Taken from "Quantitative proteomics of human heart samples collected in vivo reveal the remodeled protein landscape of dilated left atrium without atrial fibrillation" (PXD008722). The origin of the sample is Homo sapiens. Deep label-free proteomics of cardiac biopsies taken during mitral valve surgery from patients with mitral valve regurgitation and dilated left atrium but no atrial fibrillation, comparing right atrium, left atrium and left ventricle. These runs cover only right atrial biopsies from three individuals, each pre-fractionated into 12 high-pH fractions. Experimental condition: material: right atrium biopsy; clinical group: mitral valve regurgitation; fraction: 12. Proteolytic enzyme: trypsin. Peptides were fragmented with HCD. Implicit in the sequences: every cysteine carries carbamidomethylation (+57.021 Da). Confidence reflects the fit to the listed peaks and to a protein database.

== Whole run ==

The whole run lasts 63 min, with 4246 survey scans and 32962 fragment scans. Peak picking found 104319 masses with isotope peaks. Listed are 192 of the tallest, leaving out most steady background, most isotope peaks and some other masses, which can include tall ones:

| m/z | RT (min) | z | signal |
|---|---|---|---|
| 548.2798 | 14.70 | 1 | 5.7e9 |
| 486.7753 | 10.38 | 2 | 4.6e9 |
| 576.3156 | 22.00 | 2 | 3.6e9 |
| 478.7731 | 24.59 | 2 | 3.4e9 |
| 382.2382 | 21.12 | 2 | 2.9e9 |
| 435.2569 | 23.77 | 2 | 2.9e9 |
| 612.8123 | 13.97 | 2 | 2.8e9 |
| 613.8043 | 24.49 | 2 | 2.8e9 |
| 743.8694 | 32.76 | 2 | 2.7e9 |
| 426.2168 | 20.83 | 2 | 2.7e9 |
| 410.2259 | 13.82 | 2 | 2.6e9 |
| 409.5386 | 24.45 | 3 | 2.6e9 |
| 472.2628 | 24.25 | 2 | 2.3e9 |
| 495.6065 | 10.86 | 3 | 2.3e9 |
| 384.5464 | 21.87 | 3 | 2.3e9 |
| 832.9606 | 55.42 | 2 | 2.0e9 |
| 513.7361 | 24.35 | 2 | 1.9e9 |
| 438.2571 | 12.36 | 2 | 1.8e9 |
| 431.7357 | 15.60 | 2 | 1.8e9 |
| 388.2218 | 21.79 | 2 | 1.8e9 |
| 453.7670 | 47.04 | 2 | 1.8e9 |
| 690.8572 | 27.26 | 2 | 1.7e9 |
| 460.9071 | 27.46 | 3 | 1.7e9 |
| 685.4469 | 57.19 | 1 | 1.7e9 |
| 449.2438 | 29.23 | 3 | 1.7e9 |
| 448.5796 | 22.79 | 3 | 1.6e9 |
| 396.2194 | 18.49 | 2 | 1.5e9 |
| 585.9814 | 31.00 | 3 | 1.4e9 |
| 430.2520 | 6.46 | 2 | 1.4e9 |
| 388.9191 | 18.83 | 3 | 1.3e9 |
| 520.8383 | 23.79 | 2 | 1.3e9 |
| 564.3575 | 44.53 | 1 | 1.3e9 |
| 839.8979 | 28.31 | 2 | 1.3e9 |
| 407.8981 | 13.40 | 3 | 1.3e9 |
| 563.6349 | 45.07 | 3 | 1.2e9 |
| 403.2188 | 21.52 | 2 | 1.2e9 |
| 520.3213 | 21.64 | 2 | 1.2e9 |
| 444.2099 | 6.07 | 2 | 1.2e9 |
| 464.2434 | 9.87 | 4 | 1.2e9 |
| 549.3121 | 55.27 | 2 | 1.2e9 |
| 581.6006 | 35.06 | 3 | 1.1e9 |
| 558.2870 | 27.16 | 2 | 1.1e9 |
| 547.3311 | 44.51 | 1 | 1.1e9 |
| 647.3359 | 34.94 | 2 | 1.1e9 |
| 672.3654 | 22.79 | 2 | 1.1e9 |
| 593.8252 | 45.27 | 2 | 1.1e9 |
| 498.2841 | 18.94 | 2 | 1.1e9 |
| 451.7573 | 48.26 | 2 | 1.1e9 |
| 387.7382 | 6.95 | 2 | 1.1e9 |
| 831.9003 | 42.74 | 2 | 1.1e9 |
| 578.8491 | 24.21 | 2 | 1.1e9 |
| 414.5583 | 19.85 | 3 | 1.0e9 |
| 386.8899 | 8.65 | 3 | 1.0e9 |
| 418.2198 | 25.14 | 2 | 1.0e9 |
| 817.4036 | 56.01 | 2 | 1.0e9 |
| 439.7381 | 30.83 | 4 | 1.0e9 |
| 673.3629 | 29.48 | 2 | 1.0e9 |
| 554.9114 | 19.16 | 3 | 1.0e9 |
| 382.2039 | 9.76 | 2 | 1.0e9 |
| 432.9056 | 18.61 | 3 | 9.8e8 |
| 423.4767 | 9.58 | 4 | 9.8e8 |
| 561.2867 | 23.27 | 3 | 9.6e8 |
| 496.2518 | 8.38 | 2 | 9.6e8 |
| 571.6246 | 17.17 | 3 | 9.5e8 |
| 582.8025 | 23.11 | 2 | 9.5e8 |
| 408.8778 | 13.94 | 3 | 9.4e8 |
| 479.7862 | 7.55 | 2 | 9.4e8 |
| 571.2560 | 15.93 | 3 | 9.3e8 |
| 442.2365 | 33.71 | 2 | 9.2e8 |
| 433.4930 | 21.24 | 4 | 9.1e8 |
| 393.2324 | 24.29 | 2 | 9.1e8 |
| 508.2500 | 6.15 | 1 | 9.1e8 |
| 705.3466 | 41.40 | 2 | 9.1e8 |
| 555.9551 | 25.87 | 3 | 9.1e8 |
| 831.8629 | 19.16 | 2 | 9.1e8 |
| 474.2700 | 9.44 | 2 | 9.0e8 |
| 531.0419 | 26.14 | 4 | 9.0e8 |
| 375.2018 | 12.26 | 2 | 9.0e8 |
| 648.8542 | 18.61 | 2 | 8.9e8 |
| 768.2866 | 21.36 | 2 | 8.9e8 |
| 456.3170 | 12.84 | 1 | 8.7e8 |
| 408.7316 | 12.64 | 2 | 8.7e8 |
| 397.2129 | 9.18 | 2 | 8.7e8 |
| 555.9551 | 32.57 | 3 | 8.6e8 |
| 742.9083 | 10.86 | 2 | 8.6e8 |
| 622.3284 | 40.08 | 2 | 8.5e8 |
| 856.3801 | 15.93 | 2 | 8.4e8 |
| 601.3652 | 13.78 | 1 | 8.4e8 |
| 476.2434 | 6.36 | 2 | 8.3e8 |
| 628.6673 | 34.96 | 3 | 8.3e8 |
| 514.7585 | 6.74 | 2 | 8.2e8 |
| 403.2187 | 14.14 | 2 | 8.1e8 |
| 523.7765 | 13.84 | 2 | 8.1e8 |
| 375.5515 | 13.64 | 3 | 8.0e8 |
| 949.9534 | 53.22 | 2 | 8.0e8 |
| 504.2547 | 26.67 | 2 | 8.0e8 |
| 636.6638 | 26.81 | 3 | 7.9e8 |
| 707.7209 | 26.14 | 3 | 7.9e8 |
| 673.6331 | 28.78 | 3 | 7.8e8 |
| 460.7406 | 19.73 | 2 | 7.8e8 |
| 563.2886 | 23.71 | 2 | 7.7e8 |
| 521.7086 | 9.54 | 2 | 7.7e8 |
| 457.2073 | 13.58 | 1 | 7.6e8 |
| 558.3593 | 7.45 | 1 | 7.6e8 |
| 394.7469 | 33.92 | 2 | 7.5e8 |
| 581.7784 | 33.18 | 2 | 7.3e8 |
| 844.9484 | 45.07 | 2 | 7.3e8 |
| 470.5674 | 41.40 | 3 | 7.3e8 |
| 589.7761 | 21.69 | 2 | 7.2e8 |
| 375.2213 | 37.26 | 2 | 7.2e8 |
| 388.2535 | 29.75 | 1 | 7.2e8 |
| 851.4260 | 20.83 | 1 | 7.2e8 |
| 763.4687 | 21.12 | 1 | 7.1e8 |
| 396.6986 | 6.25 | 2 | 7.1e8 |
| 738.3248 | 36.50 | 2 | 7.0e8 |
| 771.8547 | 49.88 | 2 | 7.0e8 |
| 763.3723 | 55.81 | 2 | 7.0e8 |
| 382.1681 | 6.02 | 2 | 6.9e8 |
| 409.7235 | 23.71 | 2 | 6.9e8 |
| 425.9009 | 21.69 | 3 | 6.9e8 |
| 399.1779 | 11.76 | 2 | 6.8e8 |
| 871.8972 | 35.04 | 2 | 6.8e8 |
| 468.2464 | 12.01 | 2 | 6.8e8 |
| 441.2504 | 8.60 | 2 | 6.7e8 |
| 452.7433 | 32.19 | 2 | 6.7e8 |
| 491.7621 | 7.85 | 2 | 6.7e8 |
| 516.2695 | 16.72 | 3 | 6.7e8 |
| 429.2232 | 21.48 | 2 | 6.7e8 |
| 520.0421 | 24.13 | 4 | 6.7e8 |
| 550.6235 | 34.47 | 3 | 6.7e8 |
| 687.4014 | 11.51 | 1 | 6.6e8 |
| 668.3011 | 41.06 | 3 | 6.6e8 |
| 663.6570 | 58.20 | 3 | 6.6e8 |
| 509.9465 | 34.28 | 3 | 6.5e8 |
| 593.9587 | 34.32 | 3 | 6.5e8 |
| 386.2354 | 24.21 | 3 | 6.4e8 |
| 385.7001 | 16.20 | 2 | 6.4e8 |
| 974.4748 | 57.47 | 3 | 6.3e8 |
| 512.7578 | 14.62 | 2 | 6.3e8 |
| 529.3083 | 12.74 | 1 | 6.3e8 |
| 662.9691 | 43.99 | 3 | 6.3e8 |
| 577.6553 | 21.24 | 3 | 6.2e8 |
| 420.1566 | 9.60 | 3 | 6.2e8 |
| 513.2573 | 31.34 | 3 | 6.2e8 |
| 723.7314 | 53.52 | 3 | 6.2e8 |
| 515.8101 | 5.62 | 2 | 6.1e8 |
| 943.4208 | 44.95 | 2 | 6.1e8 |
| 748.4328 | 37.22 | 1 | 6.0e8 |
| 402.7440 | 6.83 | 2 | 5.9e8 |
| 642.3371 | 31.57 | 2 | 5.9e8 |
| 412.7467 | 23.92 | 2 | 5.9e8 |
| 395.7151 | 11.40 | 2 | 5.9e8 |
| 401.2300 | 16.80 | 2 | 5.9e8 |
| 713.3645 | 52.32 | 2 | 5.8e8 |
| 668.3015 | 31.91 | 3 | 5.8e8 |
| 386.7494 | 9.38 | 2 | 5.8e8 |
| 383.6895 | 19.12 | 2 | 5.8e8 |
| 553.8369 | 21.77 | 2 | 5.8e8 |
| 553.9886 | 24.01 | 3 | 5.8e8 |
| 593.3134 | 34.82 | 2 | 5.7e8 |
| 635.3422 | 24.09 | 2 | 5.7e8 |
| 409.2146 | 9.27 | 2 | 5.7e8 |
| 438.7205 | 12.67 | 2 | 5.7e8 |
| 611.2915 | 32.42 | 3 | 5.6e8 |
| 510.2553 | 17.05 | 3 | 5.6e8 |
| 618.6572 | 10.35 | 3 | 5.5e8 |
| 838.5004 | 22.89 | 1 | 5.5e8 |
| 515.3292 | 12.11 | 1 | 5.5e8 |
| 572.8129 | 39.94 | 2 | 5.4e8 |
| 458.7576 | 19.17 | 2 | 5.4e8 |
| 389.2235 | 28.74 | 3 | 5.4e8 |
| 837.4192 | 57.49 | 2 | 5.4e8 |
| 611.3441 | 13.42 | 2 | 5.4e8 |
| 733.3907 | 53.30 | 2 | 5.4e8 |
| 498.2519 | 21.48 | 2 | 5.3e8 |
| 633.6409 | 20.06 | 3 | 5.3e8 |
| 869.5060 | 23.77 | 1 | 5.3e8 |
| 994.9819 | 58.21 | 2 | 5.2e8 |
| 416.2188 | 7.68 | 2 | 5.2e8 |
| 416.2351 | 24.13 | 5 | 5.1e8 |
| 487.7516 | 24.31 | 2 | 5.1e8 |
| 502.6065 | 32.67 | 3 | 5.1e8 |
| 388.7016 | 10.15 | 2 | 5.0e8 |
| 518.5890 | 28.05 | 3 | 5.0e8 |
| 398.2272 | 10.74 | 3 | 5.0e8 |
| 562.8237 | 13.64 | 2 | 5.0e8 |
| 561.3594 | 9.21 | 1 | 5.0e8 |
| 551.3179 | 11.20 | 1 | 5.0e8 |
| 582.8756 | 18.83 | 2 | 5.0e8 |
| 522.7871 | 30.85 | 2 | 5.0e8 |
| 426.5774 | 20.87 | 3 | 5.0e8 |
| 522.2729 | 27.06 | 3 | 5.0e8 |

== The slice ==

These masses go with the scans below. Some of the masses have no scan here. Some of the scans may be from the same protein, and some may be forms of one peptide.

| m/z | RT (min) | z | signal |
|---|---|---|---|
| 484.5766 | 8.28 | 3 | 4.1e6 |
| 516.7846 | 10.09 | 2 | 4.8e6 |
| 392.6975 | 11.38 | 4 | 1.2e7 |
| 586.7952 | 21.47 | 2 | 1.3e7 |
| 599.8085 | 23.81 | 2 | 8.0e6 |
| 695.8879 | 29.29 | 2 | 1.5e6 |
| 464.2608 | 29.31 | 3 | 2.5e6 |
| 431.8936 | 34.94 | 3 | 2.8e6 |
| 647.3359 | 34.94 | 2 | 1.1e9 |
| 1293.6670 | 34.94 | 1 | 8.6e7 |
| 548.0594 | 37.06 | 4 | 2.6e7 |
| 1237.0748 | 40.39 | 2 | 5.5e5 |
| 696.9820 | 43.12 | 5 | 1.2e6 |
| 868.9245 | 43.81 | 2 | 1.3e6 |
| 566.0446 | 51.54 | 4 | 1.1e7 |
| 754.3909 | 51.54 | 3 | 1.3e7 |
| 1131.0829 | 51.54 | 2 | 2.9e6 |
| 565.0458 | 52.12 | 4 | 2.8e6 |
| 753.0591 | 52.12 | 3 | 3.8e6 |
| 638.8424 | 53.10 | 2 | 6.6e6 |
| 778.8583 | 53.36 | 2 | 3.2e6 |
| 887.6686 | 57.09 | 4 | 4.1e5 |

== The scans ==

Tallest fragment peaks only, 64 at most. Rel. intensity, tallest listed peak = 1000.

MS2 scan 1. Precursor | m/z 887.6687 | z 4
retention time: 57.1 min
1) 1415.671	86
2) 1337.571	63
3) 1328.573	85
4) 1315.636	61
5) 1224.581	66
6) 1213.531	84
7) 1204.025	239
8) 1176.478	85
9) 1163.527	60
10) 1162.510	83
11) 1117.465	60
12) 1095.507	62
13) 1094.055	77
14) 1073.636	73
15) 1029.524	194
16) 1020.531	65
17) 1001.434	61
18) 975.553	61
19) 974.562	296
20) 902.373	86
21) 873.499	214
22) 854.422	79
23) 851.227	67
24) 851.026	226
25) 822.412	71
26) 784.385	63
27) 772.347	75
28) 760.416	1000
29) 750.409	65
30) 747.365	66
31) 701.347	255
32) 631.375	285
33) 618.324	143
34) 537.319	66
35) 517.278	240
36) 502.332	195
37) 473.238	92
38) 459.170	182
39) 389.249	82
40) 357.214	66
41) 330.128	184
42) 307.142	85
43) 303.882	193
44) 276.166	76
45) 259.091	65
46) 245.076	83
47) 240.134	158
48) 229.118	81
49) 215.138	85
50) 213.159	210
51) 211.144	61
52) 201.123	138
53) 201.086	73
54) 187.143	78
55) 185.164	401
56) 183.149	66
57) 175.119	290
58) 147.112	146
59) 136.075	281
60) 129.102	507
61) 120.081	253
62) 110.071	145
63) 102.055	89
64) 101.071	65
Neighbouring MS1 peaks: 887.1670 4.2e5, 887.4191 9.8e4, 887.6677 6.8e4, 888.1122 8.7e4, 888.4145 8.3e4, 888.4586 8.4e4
Top candidate: EKVADEDDVDNEEAALLHEEATM[+15.9949]TIEELLTR selected as M+3 85%; another sequence or form 15%
Fragment assignments: 760.42 y6, 974.56 y8, 175.12 y1, 631.38 y5, 1204.03 b22-NH3^2, 873.50 y7, 502.33 y4, 330.13 int(DDV), 459.17 int(EDDV), 240.13 b2-H2O, 110.07 imm(H), 102.06 a1, 902.37 b8, 389.25 y3, 276.17 y2, 357.21 b3, 1020.53 y18-NH3^2, 1001.43 b9

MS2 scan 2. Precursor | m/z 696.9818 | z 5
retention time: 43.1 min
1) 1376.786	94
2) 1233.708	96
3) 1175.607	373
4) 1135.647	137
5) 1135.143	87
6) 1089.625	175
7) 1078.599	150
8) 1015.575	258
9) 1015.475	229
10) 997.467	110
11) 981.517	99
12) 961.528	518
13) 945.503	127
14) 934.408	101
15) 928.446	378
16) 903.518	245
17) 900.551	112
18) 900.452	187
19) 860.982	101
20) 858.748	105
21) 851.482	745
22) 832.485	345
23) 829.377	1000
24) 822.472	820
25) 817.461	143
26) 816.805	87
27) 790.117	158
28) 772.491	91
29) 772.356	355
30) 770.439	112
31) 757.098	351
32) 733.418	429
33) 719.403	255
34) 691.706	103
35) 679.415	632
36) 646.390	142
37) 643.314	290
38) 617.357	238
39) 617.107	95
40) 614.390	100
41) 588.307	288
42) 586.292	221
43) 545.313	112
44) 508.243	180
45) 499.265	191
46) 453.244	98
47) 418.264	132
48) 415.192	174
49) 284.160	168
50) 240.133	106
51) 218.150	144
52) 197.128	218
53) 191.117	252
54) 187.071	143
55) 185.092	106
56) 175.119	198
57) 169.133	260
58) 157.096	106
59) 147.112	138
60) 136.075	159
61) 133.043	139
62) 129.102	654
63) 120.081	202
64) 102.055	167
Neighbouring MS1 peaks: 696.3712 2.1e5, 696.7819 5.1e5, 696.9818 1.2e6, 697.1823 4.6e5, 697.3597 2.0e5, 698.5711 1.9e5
Top candidate: RSPGTSGEGVSPVITVRPVNVTAEKEVSTGTVLR selected as M+1 90%
Fragment assignments: 829.38 b9, 822.47 y23^3, 851.48 y24^3, 129.10 int(GV-CO), 961.53 y9, 733.42 y7, 928.45 b10, 772.36 b8, 757.10 y21^3, 832.49 y8, 643.31 b7, 169.13 int(PV-CO), 719.40 y20^3, 903.52 y26^3, 1015.48 b11, 586.29 b6, 197.13 int(PV), 175.12 y1, 499.27 b5, 900.45 a10, 508.24 b11^2, 1089.63 y10, 415.19 b9^2, 284.16 int(VSP), 102.06 imm(E), 790.12 y22^3, 1078.60 y20^2, 187.07 int(GE), 646.39 y6, 1135.65 y21^2+i, 945.50 b28^3, 545.31 y10^2, 997.47 b11-H2O, 185.09 int(SP), 157.10 int(GV), 1135.14 y21^2

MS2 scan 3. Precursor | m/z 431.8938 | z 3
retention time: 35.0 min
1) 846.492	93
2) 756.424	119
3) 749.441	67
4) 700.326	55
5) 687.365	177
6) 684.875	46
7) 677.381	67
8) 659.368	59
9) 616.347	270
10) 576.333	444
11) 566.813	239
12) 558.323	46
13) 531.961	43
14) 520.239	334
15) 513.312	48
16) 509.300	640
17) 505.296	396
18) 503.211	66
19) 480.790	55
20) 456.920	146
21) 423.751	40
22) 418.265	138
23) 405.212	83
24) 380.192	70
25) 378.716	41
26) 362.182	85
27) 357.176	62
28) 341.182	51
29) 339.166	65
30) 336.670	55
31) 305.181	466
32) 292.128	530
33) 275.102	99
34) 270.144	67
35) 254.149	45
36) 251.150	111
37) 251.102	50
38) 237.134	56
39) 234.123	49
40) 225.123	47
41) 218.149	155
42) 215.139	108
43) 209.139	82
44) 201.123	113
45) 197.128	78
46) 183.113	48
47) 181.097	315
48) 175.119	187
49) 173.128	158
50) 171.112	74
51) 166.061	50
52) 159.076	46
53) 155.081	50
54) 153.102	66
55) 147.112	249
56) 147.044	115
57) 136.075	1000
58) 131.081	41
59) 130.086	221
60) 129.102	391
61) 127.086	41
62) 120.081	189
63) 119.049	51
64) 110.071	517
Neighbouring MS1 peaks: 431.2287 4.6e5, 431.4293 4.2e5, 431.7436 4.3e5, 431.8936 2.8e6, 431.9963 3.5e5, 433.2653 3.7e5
Top candidate: YQLDPTASISAK 99%
Fragment assignments: 136.08 imm(Y), 292.13 b2, 305.18 y3, 576.33 y6, 505.30 y5, 129.10 y1-H2O, 520.24 b4, 147.11 y1, 130.09 y1-NH3, 218.15 y2, 418.27 y4, 756.42 y8-H2O, 201.12 y2-NH3, 275.10 b2-NH3, 405.21 b3, 677.38 y7, 270.14 int(PTA), 503.21 b4-NH3, 357.18 int(QLD), 659.37 y7-H2O, 700.33 b6-H2O, 159.08 int(AS), 558.32 y6-H2O, 378.72 y8-H2O^2, 131.08 int(AS-CO)

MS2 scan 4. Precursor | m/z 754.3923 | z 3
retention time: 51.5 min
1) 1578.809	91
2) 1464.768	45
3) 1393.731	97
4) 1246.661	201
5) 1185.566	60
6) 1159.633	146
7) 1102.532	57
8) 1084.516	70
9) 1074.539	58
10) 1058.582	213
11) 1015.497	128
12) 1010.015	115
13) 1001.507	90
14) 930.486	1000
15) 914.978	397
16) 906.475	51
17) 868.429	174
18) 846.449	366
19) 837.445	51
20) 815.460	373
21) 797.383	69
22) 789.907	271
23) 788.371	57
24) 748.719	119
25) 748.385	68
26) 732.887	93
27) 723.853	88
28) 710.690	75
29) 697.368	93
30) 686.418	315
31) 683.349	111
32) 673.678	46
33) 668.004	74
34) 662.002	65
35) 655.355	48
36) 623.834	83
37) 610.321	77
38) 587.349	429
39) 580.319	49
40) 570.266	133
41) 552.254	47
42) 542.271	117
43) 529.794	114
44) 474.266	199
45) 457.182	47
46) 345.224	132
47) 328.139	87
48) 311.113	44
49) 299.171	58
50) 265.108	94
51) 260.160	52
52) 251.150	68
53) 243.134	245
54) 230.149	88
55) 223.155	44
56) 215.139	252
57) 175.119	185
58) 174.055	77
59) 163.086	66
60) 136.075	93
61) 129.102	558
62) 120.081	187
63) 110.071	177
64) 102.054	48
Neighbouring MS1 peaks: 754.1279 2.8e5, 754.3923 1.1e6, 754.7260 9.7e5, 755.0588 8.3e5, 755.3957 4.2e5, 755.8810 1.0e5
Top candidate: IEW[+3.9949]HLNAFSTKDEVIEAVR 90%
Fragment assignments: 930.49 y8, 587.35 y5, 914.98 y16^2, 815.46 y7, 846.45 y15^2, 686.42 y6, 789.91 y14^2, 215.14 a2, 243.13 b2, 1058.58 y9, 1246.66 y11, 474.27 y4, 120.08 imm(F), 175.12 y1, 110.07 imm(H), 868.43 b7, 1159.63 y10, 570.27 b4, 345.22 y3, 1015.50 b8, 748.72 precursor-NH3^3, 542.27 a4, 1010.02 y17^2, 529.79 y9^2, 683.35 b5, 1393.73 y12, 697.37 y12^2, 732.89 y13^2, 1578.81 y14, 1001.51 y17-NH3^2, 723.85 b12^2, 230.15 int(TK), 328.14 int(W[+3.9949]H), 623.83 y11^2, 610.32 y16^3, 1084.52 b9-H2O, 251.15 int(HL), 748.39 precursor-H2O^3, 1185.57 b10-H2O, 1074.54 y18^2, 299.17 int(LNA), 1102.53 b9, 788.37 b13^2, 837.45 y15-H2O^2, 580.32 y10^2, 102.05 imm(E), 655.36 a5, 552.25 b4-H2O, 457.18 int(EW[+3.9949]H), 673.68 y17^3, 1464.77 y13, 223.16 int(HL-CO)

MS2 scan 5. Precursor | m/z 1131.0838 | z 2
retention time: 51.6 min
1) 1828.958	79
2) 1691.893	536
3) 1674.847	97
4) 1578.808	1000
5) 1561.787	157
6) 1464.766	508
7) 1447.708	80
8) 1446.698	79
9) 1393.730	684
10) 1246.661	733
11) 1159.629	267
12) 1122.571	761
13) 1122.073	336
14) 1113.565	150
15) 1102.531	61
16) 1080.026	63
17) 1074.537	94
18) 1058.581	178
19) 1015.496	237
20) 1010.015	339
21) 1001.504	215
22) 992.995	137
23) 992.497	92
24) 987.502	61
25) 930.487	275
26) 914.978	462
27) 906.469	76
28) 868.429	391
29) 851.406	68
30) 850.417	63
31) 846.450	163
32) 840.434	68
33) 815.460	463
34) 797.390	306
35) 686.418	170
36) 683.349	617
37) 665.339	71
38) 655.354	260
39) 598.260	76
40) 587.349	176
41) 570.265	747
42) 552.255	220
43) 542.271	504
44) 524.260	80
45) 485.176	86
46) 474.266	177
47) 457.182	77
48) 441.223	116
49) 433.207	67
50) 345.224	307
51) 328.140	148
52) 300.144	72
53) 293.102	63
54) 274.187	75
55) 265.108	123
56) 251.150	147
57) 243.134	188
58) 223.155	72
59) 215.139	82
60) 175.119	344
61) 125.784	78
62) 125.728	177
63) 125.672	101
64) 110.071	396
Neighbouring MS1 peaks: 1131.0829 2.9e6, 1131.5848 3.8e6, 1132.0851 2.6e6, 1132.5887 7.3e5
Same neutral mass as scan 4, in a different charge state and at about the same time. The peaks in common include scan 4's y11, y12, y13, y14, y15^2, y16^2, y17^2 and y18^2.
Top candidate: IEW[+3.9949]HLNAFSTKDEVIEAVR 90%
Fragment assignments: 1578.81 y14, 1122.57 precursor-NH3^2, 570.27 b4, 1246.66 y11, 1393.73 y12, 683.35 b5, 1691.89 y15, 1464.77 y13, 542.27 a4, 815.46 y7, 914.98 y16^2, 110.07 imm(H), 868.43 b7, 175.12 y1, 1010.02 y17^2, 1122.07 precursor-H2O^2, 345.22 y3, 797.39 b6, 930.49 y8, 1159.63 y10, 655.35 a5, 1015.50 b8, 552.26 b4-H2O, 1001.50 y17-NH3^2, 243.13 b2, 1058.58 y9, 474.27 y4, 587.35 y5, 686.42 y6, 846.45 y15^2, 1561.79 y14-NH3, 328.14 int(W[+3.9949]H), 251.15 int(HL), 441.22 int(W[+3.9949]HL), 1074.54 y18^2, 215.14 a2, 1447.71 b12+i, 1828.96 y16, 1446.70 b12, 457.18 int(EW[+3.9949]H), 906.47 y16-NH3^2, 274.19 y2, 300.14 int(W[+3.9949]H-CO), 223.16 int(HL-CO), 665.34 b5-H2O, 840.43 a7, 851.41 b7-NH3, 433.21 b3, 850.42 b7-H2O, 987.50 a8, 1102.53 b9

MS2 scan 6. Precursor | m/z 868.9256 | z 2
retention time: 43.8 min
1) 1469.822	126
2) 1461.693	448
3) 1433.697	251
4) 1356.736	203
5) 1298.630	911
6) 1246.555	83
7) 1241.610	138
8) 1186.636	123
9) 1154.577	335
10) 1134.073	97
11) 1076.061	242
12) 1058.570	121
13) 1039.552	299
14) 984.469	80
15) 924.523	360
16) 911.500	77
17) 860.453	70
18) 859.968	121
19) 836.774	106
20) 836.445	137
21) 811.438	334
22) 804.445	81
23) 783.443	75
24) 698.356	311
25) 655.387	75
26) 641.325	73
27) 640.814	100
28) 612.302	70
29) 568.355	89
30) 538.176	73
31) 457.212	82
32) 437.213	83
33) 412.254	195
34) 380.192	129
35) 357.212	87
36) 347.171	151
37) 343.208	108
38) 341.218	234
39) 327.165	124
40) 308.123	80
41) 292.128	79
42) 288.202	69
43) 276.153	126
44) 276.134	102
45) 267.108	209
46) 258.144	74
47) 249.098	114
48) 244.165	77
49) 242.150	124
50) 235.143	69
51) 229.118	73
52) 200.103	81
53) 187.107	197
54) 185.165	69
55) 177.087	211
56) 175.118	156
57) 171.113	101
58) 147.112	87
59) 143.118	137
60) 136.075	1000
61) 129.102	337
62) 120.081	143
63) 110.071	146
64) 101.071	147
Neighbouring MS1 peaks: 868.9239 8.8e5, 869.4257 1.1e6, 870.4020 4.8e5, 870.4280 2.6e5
Top candidate: GIAGRQDILDDSGYVSA 99%
Fragment assignments: 136.08 imm(Y), 1298.63 b13, 1461.69 b14, 924.52 b9, 1154.58 b11, 811.44 b8, 698.36 b7, 1039.55 b10, 1433.70 a14, 177.09 y2, 187.11 int(VS), 101.07 imm(Q), 1241.61 b12, 143.12 a2, 276.15 y3, 242.15 b3, 171.11 b2, 640.81 b13-H2O^2, 457.21 int(GRQD), 308.12 int(SGY), 783.44 a8, 258.14 y3-H2O, 229.12 int(DI), 612.30 b12-H2O^2

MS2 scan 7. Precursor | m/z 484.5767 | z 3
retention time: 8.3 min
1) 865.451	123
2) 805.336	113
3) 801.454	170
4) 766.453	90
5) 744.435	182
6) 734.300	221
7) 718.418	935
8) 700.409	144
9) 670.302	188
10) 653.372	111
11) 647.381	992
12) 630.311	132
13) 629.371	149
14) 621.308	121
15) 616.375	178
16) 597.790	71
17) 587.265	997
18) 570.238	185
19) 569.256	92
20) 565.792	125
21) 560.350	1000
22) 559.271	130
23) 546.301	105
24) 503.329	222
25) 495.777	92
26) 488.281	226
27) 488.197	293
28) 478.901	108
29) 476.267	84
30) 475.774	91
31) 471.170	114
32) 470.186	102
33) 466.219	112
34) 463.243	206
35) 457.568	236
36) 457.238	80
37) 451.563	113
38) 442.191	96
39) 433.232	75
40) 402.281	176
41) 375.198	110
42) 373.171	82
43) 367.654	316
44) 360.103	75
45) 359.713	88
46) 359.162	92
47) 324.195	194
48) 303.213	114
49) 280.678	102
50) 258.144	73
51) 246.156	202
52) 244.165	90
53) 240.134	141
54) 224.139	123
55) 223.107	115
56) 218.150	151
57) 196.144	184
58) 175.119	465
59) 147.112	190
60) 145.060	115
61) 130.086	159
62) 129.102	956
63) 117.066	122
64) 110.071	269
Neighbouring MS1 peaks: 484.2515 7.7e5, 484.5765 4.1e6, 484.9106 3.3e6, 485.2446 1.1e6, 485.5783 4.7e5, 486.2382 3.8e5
Top candidate: KEDDVM[+15.9949]ASGTVKR 99%
Fragment assignments: 560.35 y5, 587.27 b5, 647.38 y6, 718.42 y7, 175.12 y1, 367.65 b6^2, 488.20 b4, 503.33 y4, 734.30 b6, 463.24 precursor-CH4SO^3, 324.20 y6^2, 670.30 b6-CH4SO, 570.24 b5-NH3, 402.28 y3, 801.45 y8-CH4SO, 629.37 y6-H2O, 700.41 y7-H2O, 240.13 b2-H2O, 559.27 a5, 565.79 y11-CH4SO^2, 865.45 y8, 117.07 int(SG-CO), 145.06 int(SG), 471.17 b4-NH3, 303.21 y2, 805.34 b7, 478.90 precursor-NH3^3, 280.68 y5^2, 470.19 b4-H2O, 569.26 b5-H2O, 359.71 y7^2, 373.17 b3, 360.10 int(EDD), 433.23 y8^2, 258.14 b2, 597.79 y11^2

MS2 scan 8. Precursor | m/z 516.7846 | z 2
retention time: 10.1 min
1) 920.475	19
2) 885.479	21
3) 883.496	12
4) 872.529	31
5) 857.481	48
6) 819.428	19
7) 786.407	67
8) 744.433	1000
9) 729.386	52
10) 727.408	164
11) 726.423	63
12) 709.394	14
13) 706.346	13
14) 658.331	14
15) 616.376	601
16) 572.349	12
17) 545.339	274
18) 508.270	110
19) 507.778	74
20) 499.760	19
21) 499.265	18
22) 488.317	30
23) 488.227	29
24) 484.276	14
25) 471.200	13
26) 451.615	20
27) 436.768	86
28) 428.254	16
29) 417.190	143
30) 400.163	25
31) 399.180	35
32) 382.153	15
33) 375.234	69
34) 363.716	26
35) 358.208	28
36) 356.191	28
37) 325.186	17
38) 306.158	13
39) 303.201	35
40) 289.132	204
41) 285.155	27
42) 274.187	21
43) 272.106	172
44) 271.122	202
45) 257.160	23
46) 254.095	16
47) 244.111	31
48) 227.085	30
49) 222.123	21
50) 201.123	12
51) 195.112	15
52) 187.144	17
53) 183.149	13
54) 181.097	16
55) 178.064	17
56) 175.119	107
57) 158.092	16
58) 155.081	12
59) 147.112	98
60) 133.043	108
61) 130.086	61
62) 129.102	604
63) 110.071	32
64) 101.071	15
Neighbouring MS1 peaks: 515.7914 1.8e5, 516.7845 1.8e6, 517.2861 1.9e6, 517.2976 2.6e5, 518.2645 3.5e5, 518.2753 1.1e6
Top candidate: CKQAGITVR 99%
Fragment assignments: 744.43 y7, 616.38 y6, 545.34 y5, 289.13 b2, 271.12 b2-H2O, 272.11 b2-NH3, 727.41 y7-NH3, 417.19 b3, 508.27 precursor-NH3^2, 133.04 a1, 175.12 y1, 436.77 y8^2, 507.78 precursor-H2O^2, 375.23 y3, 726.42 y7-H2O, 399.18 b3-H2O, 872.53 y8, 488.32 y4, 488.23 b4, 358.21 y3-NH3, 363.72 y7-H2O^2, 400.16 b3-NH3, 257.16 y2-NH3, 274.19 y2, 428.25 y8-NH3^2, 158.09 y1-NH3, 101.07 imm(Q), 658.33 b6, 471.20 b4-NH3, 201.12 int(TV)

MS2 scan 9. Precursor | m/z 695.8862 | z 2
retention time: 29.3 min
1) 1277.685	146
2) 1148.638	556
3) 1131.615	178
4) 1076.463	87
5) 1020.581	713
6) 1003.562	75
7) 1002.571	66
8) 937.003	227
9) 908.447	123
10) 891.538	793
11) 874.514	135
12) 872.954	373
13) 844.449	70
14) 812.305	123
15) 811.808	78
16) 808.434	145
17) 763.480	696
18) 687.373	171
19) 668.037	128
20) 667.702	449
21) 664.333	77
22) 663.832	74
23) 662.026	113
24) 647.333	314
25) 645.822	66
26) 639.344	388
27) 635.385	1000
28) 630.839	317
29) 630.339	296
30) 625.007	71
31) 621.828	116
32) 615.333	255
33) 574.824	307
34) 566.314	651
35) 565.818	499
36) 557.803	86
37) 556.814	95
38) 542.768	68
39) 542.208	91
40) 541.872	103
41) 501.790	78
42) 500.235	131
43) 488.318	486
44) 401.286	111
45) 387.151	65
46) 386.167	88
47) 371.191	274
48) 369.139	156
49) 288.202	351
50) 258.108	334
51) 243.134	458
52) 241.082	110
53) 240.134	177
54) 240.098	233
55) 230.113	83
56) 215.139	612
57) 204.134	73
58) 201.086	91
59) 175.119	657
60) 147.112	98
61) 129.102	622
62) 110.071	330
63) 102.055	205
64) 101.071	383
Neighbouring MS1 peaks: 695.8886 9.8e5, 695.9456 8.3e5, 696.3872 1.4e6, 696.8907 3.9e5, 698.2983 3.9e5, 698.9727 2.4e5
Top candidate: IEQEQKFSIIR 90%; IEQEQKFTVIR 10%
Different peptides fit this precursor.
Fragment assignments (best match): 635.39 y5, 891.54 y7, 1020.58 y8, 763.48 y6, 175.12 y1, 566.31 y9-NH3^2, 215.14 a2, 1148.64 y9, 565.82 y9-H2O^2, 488.32 y4, 243.13 b2, 639.34 y10^2, 101.07 imm(Q), 288.20 y2, 258.11 int(EQ), 630.84 y10-H2O^2+i, 574.82 y9^2, 630.34 y10-H2O^2, 371.19 b3, 240.10 int(EQ-H2O), 102.06 imm(E), 1131.62 y9-NH3, 687.37 precursor-NH3^2, 369.14 int(EQE-H2O), 1277.69 y10, 874.51 y7-NH3, 500.24 b4, 401.29 y3, 386.17 int(QEQ), 230.11 int(EQ-CO), 501.79 y8-H2O^2, 1003.56 y8-NH3, 1002.57 y8-H2O, 387.15 int(EQE)

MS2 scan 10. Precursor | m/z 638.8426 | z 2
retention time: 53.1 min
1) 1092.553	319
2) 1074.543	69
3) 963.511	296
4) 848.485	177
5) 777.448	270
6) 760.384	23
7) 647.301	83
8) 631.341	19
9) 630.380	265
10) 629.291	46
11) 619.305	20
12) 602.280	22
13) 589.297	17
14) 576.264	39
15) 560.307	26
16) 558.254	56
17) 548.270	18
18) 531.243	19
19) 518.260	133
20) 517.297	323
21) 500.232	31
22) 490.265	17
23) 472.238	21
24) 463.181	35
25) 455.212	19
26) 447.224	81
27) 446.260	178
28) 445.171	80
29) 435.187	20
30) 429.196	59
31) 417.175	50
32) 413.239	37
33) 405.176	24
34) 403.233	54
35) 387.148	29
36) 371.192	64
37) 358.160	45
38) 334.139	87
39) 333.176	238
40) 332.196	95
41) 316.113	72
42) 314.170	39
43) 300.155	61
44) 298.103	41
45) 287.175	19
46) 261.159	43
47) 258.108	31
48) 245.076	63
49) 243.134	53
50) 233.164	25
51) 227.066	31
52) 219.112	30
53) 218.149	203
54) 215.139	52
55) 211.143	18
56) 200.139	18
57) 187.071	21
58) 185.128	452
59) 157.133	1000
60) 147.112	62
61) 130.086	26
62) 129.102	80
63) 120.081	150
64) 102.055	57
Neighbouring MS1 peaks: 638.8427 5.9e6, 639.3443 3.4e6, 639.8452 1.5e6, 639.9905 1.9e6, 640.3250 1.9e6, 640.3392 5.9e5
Top candidate: ALEDAFLAIDAK 99%
Fragment assignments: 157.13 a2, 185.13 b2, 517.30 y5, 1092.55 y10, 963.51 y9, 777.45 y7, 630.38 y6, 333.18 y3, 218.15 y2, 446.26 y4, 848.49 y8, 120.08 imm(F), 332.20 int(AFL), 334.14 int(DAF), 647.30 b6, 447.22 int(DAFL), 129.10 y1-H2O, 316.11 int(EDA), 1074.54 y10-H2O, 371.19 int(AIDA), 245.08 int(ED), 147.11 y1, 300.16 int(AID), 429.20 b4, 102.06 imm(E), 403.23 int(AFLA), 243.13 int(LE), 215.14 int(LE-CO), 629.29 b6-H2O, 358.16 int(LED), 261.16 int(FL), 298.10 int(EDA-H2O), 314.17 b3, 413.24 int(LAID), 463.18 int(EDAF), 227.07 int(ED-H2O), 500.23 b5, 219.11 int(AF), 130.09 y1-NH3, 233.16 int(FL-CO), 760.38 b7, 472.24 a5, 187.07 int(DA), 619.31 a6, 200.14 y2-H2O

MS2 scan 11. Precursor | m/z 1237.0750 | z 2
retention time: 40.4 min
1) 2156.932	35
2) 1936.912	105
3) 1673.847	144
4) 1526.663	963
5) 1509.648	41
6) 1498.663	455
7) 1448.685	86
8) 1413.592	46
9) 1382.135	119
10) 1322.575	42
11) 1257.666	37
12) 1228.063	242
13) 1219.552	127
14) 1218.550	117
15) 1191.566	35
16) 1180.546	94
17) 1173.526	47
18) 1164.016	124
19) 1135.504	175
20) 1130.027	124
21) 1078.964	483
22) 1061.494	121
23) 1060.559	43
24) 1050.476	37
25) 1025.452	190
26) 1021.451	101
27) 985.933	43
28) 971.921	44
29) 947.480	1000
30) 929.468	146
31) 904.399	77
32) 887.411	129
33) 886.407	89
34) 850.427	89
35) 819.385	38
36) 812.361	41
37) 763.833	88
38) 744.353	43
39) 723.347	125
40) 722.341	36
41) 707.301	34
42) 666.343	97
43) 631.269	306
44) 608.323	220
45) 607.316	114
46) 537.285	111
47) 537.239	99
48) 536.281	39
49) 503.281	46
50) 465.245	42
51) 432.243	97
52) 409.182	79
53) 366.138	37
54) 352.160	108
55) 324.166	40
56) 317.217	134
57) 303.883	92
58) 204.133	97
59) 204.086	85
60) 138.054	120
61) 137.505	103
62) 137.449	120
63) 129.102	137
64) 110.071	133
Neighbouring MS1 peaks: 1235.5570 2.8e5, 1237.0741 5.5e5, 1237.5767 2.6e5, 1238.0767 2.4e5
Top candidate: [+42.0106]-ATHGQTCARPMCIPPSYADLGK 99%
Fragment assignments: 947.48 y9, 1526.66 b13, 1078.96 b19^2, 1498.66 a13, 631.27 int(PPSYAD), 1228.06 precursor-H2O^2, 1025.45 b9, 1135.50 b20^2, 929.47 y9-H2O, 129.10 y1-H2O, 317.22 y3, 110.07 imm(H), 1164.02 b21^2, 1130.03 y20^2, 1061.49 y19^2, 352.16 b3, 1936.91 y17, 1021.45 b18^2, 537.24 b5, 432.24 y4, 666.34 y6, 204.13 y2, 1180.55 y21^2, 850.43 y8, 763.83 b13^2, 1448.69 y13, 409.18 b4, 904.40 b16^2, 503.28 y5, 985.93 b17^2, 1060.56 y10, 812.36 b14^2, 324.17 a3, 2156.93 b19

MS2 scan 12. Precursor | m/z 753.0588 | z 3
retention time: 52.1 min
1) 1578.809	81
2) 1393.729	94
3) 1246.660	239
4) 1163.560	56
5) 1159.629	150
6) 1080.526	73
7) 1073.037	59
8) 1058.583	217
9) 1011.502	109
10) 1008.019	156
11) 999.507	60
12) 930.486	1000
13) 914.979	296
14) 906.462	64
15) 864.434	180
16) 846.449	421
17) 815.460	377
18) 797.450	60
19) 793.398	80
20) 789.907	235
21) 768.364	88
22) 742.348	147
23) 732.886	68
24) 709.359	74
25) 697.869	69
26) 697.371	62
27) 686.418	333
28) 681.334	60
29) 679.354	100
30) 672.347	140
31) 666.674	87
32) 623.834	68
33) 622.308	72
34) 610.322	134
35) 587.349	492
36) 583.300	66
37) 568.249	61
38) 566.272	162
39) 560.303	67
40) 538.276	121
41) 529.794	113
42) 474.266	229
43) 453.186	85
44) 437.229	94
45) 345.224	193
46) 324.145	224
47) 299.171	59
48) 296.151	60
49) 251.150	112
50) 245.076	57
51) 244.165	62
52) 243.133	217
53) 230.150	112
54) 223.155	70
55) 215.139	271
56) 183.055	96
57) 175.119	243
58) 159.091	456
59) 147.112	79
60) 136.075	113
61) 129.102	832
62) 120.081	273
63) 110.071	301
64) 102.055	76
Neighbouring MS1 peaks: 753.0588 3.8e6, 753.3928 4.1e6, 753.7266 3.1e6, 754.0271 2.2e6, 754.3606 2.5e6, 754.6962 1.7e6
Relative to scan 5, the neutral mass is about 4.00 Da lighter. The peaks in common include that scan's y8, y9, y10, y11, y12, y14, y15^2 and y16^2. Moved by the same mass: that scan's b4 to 566.27, b5 to 679.35, b6 to 793.40, b7 to 864.43, b8 to 1011.50.
Top candidate: IEWHLNAFSTKDEVIEAVR 99%
Fragment assignments: 930.49 y8, 587.35 y5, 159.09 imm(W), 846.45 y15^2, 815.46 y7, 686.42 y6, 110.07 imm(H), 914.98 y16^2, 120.08 imm(F), 215.14 a2, 175.12 y1, 1246.66 y11, 789.91 y14^2, 474.27 y4, 324.15 int(WH), 1058.58 y9, 243.13 b2, 345.22 y3, 864.43 b7, 566.27 b4, 1008.02 y17^2, 1159.63 y10, 672.35 y17^3, 610.32 y16^3, 538.28 a4, 529.79 y9^2, 251.15 int(HL), 230.15 int(TK), 1011.50 b8, 679.35 b5, 1393.73 y12, 437.23 int(WHL), 453.19 int(EWH), 1578.81 y14, 793.40 b6, 102.06 imm(E), 1080.53 b9-H2O, 223.16 int(HL-CO), 697.87 y12^2+i, 732.89 y13^2, 623.83 y11^2, 906.46 y16-NH3^2, 697.37 y12^2, 296.15 int(WH-CO), 797.45 y7-H2O, 999.51 y17-NH3^2, 299.17 int(LNA), 245.08 int(DE)

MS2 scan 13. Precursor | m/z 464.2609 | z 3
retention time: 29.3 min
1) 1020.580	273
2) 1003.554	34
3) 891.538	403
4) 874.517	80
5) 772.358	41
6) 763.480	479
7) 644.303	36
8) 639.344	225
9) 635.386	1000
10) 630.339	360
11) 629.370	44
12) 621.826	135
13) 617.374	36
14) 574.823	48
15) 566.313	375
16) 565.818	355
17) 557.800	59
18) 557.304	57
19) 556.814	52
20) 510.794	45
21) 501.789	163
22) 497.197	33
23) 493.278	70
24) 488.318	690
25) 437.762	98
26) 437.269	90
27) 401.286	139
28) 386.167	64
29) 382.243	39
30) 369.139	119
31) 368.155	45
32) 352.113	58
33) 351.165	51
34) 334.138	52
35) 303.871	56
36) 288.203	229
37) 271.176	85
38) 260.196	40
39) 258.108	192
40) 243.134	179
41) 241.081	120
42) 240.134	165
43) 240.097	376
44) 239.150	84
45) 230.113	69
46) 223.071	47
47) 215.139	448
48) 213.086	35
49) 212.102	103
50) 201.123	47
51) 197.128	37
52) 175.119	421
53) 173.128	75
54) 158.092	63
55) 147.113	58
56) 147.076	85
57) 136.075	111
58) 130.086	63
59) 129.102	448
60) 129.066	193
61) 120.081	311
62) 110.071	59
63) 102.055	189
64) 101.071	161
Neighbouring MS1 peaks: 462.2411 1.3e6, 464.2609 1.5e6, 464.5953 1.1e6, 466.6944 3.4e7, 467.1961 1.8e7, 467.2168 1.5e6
The same neutral mass as scan 9, at another charge and at about the same time. The peaks in common include that scan's y3, y4, y5, y6, y7, y8, y9^2 and y10^2.
Top candidate: IEQEQKFSIIR 98%
Fragment assignments: 635.39 y5, 488.32 y4, 763.48 y6, 215.14 a2, 175.12 y1, 891.54 y7, 240.10 int(EQ-H2O), 566.31 y9-NH3^2, 630.34 y10-H2O^2, 565.82 y9-H2O^2, 120.08 imm(F), 1020.58 y8, 288.20 y2, 639.34 y10^2, 258.11 int(EQ), 102.06 imm(E), 243.13 b2, 501.79 y8-H2O^2, 101.07 imm(Q), 401.29 y3, 437.76 y7-NH3^2, 437.27 y7-H2O^2, 271.18 y2-NH3, 874.52 y7-NH3, 173.13 int(SI-CO), 230.11 int(EQ-CO), 386.17 int(QEQ), 158.09 y1-NH3, 574.82 y9^2, 201.12 int(SI), 510.79 y8^2, 368.16 int(QEQ-H2O), 382.24 y6^2, 617.37 y5-H2O, 1003.55 y8-NH3

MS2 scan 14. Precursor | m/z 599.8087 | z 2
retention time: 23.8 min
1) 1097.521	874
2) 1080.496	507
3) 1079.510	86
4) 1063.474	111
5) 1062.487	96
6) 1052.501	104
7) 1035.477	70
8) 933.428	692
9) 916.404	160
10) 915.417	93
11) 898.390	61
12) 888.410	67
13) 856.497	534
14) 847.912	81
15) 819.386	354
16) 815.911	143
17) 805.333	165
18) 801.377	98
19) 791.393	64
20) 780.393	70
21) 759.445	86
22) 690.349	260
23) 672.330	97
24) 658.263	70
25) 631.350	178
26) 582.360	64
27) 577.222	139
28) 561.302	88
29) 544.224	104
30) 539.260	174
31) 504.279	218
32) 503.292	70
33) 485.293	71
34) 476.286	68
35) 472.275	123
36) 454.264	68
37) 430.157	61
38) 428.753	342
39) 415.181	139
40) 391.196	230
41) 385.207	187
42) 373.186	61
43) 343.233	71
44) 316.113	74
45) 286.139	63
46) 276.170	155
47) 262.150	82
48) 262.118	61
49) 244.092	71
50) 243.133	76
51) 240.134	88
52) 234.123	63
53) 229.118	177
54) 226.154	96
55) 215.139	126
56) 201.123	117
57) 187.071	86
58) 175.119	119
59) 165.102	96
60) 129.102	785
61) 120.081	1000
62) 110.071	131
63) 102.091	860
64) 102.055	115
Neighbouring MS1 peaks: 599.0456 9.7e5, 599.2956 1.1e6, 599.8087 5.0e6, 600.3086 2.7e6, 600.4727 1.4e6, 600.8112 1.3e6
Top candidate: KFADSLNEFK 55%; KFADSLENFK 5%; another sequence or form 40%
The peaks leave doubt about the order of one residue pair.
Fragment assignments (best match): 120.08 imm(F), 129.10 y1-H2O, 276.17 b2, 102.06 imm(E), 1052.50 b9, 1035.48 b9-NH3, 888.41 b8-NH3

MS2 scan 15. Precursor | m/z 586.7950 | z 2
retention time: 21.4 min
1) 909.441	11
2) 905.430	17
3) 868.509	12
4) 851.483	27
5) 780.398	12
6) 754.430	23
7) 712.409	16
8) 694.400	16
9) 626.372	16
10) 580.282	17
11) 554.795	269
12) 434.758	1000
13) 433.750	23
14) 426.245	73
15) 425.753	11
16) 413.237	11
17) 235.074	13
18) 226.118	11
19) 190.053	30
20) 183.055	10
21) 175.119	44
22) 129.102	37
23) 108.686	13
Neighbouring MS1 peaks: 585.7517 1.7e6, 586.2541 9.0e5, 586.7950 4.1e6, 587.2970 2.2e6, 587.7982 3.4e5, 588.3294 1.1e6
Top candidate: [+42.0106]-M[+15.9949]DPGAALQRR 90%
Fragment assignments: 434.76 y8^2, 554.80 precursor-CH4SO^2, 426.25 y8-NH3^2, 175.12 y1, 190.05 b1, 851.48 y8-NH3, 754.43 y7-NH3, 626.37 y5-NH3, 868.51 y8, 226.12 int(PGA)

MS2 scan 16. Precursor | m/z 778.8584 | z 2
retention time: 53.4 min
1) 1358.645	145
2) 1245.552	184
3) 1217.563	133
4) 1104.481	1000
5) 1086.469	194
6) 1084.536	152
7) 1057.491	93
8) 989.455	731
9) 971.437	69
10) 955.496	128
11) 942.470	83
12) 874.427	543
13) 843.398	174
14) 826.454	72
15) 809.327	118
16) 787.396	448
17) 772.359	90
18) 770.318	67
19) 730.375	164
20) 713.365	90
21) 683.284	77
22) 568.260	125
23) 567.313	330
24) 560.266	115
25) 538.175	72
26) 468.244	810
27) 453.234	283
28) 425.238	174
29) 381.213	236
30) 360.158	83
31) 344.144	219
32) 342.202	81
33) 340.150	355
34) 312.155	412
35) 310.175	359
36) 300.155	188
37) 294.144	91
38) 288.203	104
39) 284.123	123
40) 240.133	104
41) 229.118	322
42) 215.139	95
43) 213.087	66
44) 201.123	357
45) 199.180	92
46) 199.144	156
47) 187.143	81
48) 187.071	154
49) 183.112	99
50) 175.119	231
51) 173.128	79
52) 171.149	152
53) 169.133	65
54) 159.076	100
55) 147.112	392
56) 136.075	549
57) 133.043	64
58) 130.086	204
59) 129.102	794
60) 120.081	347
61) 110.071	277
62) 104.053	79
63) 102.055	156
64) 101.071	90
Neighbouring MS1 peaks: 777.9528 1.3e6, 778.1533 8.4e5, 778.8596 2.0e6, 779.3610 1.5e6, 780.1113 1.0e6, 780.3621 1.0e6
Top candidate: [-17.0265]-QDILDDSGYVSAYK 99%
Fragment assignments: 1104.48 y10, 468.24 y4, 129.10 y1-H2O, 989.46 y9, 136.08 imm(Y), 874.43 y8, 787.40 y7, 312.16 a3, 147.11 y1, 310.18 y2, 340.15 b3, 567.31 y5, 453.23 b4, 381.21 y3, 344.14 int(LDD), 130.09 y1-NH3, 1086.47 y10-H2O, 425.24 a4, 730.38 y6, 1217.56 y11, 568.26 b5, 809.33 b8-H2O, 159.08 int(SA), 101.07 imm(Q), 342.20 int(DIL), 683.28 b6, 971.44 y9-H2O, 770.32 b7
Further peaks fit a co-eluting peptide: DIMLEELSHLSNR [z=2] - 175.12 y1, 229.12 b2, 360.16 b3, 713.37 y6, 826.45 y7, 955.50 y8, 1084.54 y9

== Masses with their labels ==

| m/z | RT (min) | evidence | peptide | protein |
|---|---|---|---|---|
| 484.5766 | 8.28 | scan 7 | KEDDVM[+15.9949]ASGTVKR | FILIP1 |
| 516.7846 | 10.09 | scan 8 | CKQAGITVR | ATP2B4 |
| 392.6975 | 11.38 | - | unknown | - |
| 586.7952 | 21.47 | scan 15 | [+42.0106]-M[+15.9949]DPGAALQRR | RAB12 |
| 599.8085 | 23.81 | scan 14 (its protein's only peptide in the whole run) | KFADSLNEFK (uncertain) | ARHGAP26, if the peptide is right (rests on one peptide) |
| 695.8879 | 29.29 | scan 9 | IEQEQKFSIIR | ATP2B4 |
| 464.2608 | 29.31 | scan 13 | IEQEQKFSIIR | ATP2B4 |
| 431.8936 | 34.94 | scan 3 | YQLDPTASISAK | VDAC2 |
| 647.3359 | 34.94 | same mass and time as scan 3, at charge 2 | YQLDPTASISAK | VDAC2 |
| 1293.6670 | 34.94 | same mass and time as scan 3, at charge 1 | YQLDPTASISAK | VDAC2 |
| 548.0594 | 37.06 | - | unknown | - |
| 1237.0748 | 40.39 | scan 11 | [+42.0106]-ATHGQTCARPMCIPPSYADLGK | VDAC2 |
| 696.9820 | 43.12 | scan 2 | RSPGTSGEGVSPVITVRPVNVTAEKEVSTGTVLR selected as M+1 | FILIP1 |
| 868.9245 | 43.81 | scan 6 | GIAGRQDILDDSGYVSA | TPPP3 |
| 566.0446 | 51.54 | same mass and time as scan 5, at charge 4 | IEW[+3.9949]HLNAFSTKDEVIEAVR | COL14A1 |
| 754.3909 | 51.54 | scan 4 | IEW[+3.9949]HLNAFSTKDEVIEAVR | COL14A1 |
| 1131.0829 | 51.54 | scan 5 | IEW[+3.9949]HLNAFSTKDEVIEAVR | COL14A1 |
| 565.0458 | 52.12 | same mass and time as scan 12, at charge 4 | IEWHLNAFSTKDEVIEAVR | COL14A1 |
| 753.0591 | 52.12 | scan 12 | IEWHLNAFSTKDEVIEAVR | COL14A1 |
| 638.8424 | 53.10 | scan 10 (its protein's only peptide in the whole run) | ALEDAFLAIDAK | PPM1G (rests on one peptide) |
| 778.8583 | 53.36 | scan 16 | [-17.0265]-QDILDDSGYVSAYK | TPPP3 |
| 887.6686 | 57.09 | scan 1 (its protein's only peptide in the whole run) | EKVADEDDVDNEEAALLHEEATM[+15.9949]TIEELLTR selected as M+3 | PPM1G (rests on one peptide) |

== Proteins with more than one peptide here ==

- Scans 1 and 10: 2 peptides of Protein phosphatase 1G (PPM1G, O15355). These scans cover residues 93-104 and 129-159 of its 546 residues.
- Scans 2 and 7: 2 peptides of Filamin-A-interacting protein 1 (FILIP1, Q7Z7B0). These scans cover residues 45-57 and 1077-1110 of its 1213 residues.
- Scans 3 and 11: 2 peptides of Non-selective voltage-gated ion channel VDAC2 (VDAC2, P45880). These scans cover residues 2-23 and 236-247 of its 294 residues.
- Scans 6 and 16: 2 peptides of Tubulin polymerization-promoting protein family member 3 (TPPP3, Q9BW30). These scans cover residues 147-165 of its 176 residues.
- Scans 8, 9 and 13: 2 peptides of Plasma membrane calcium-transporting ATPase 4 (ATP2B4, P23634). These scans cover residues 184-194 and 685-693 of its 1241 residues.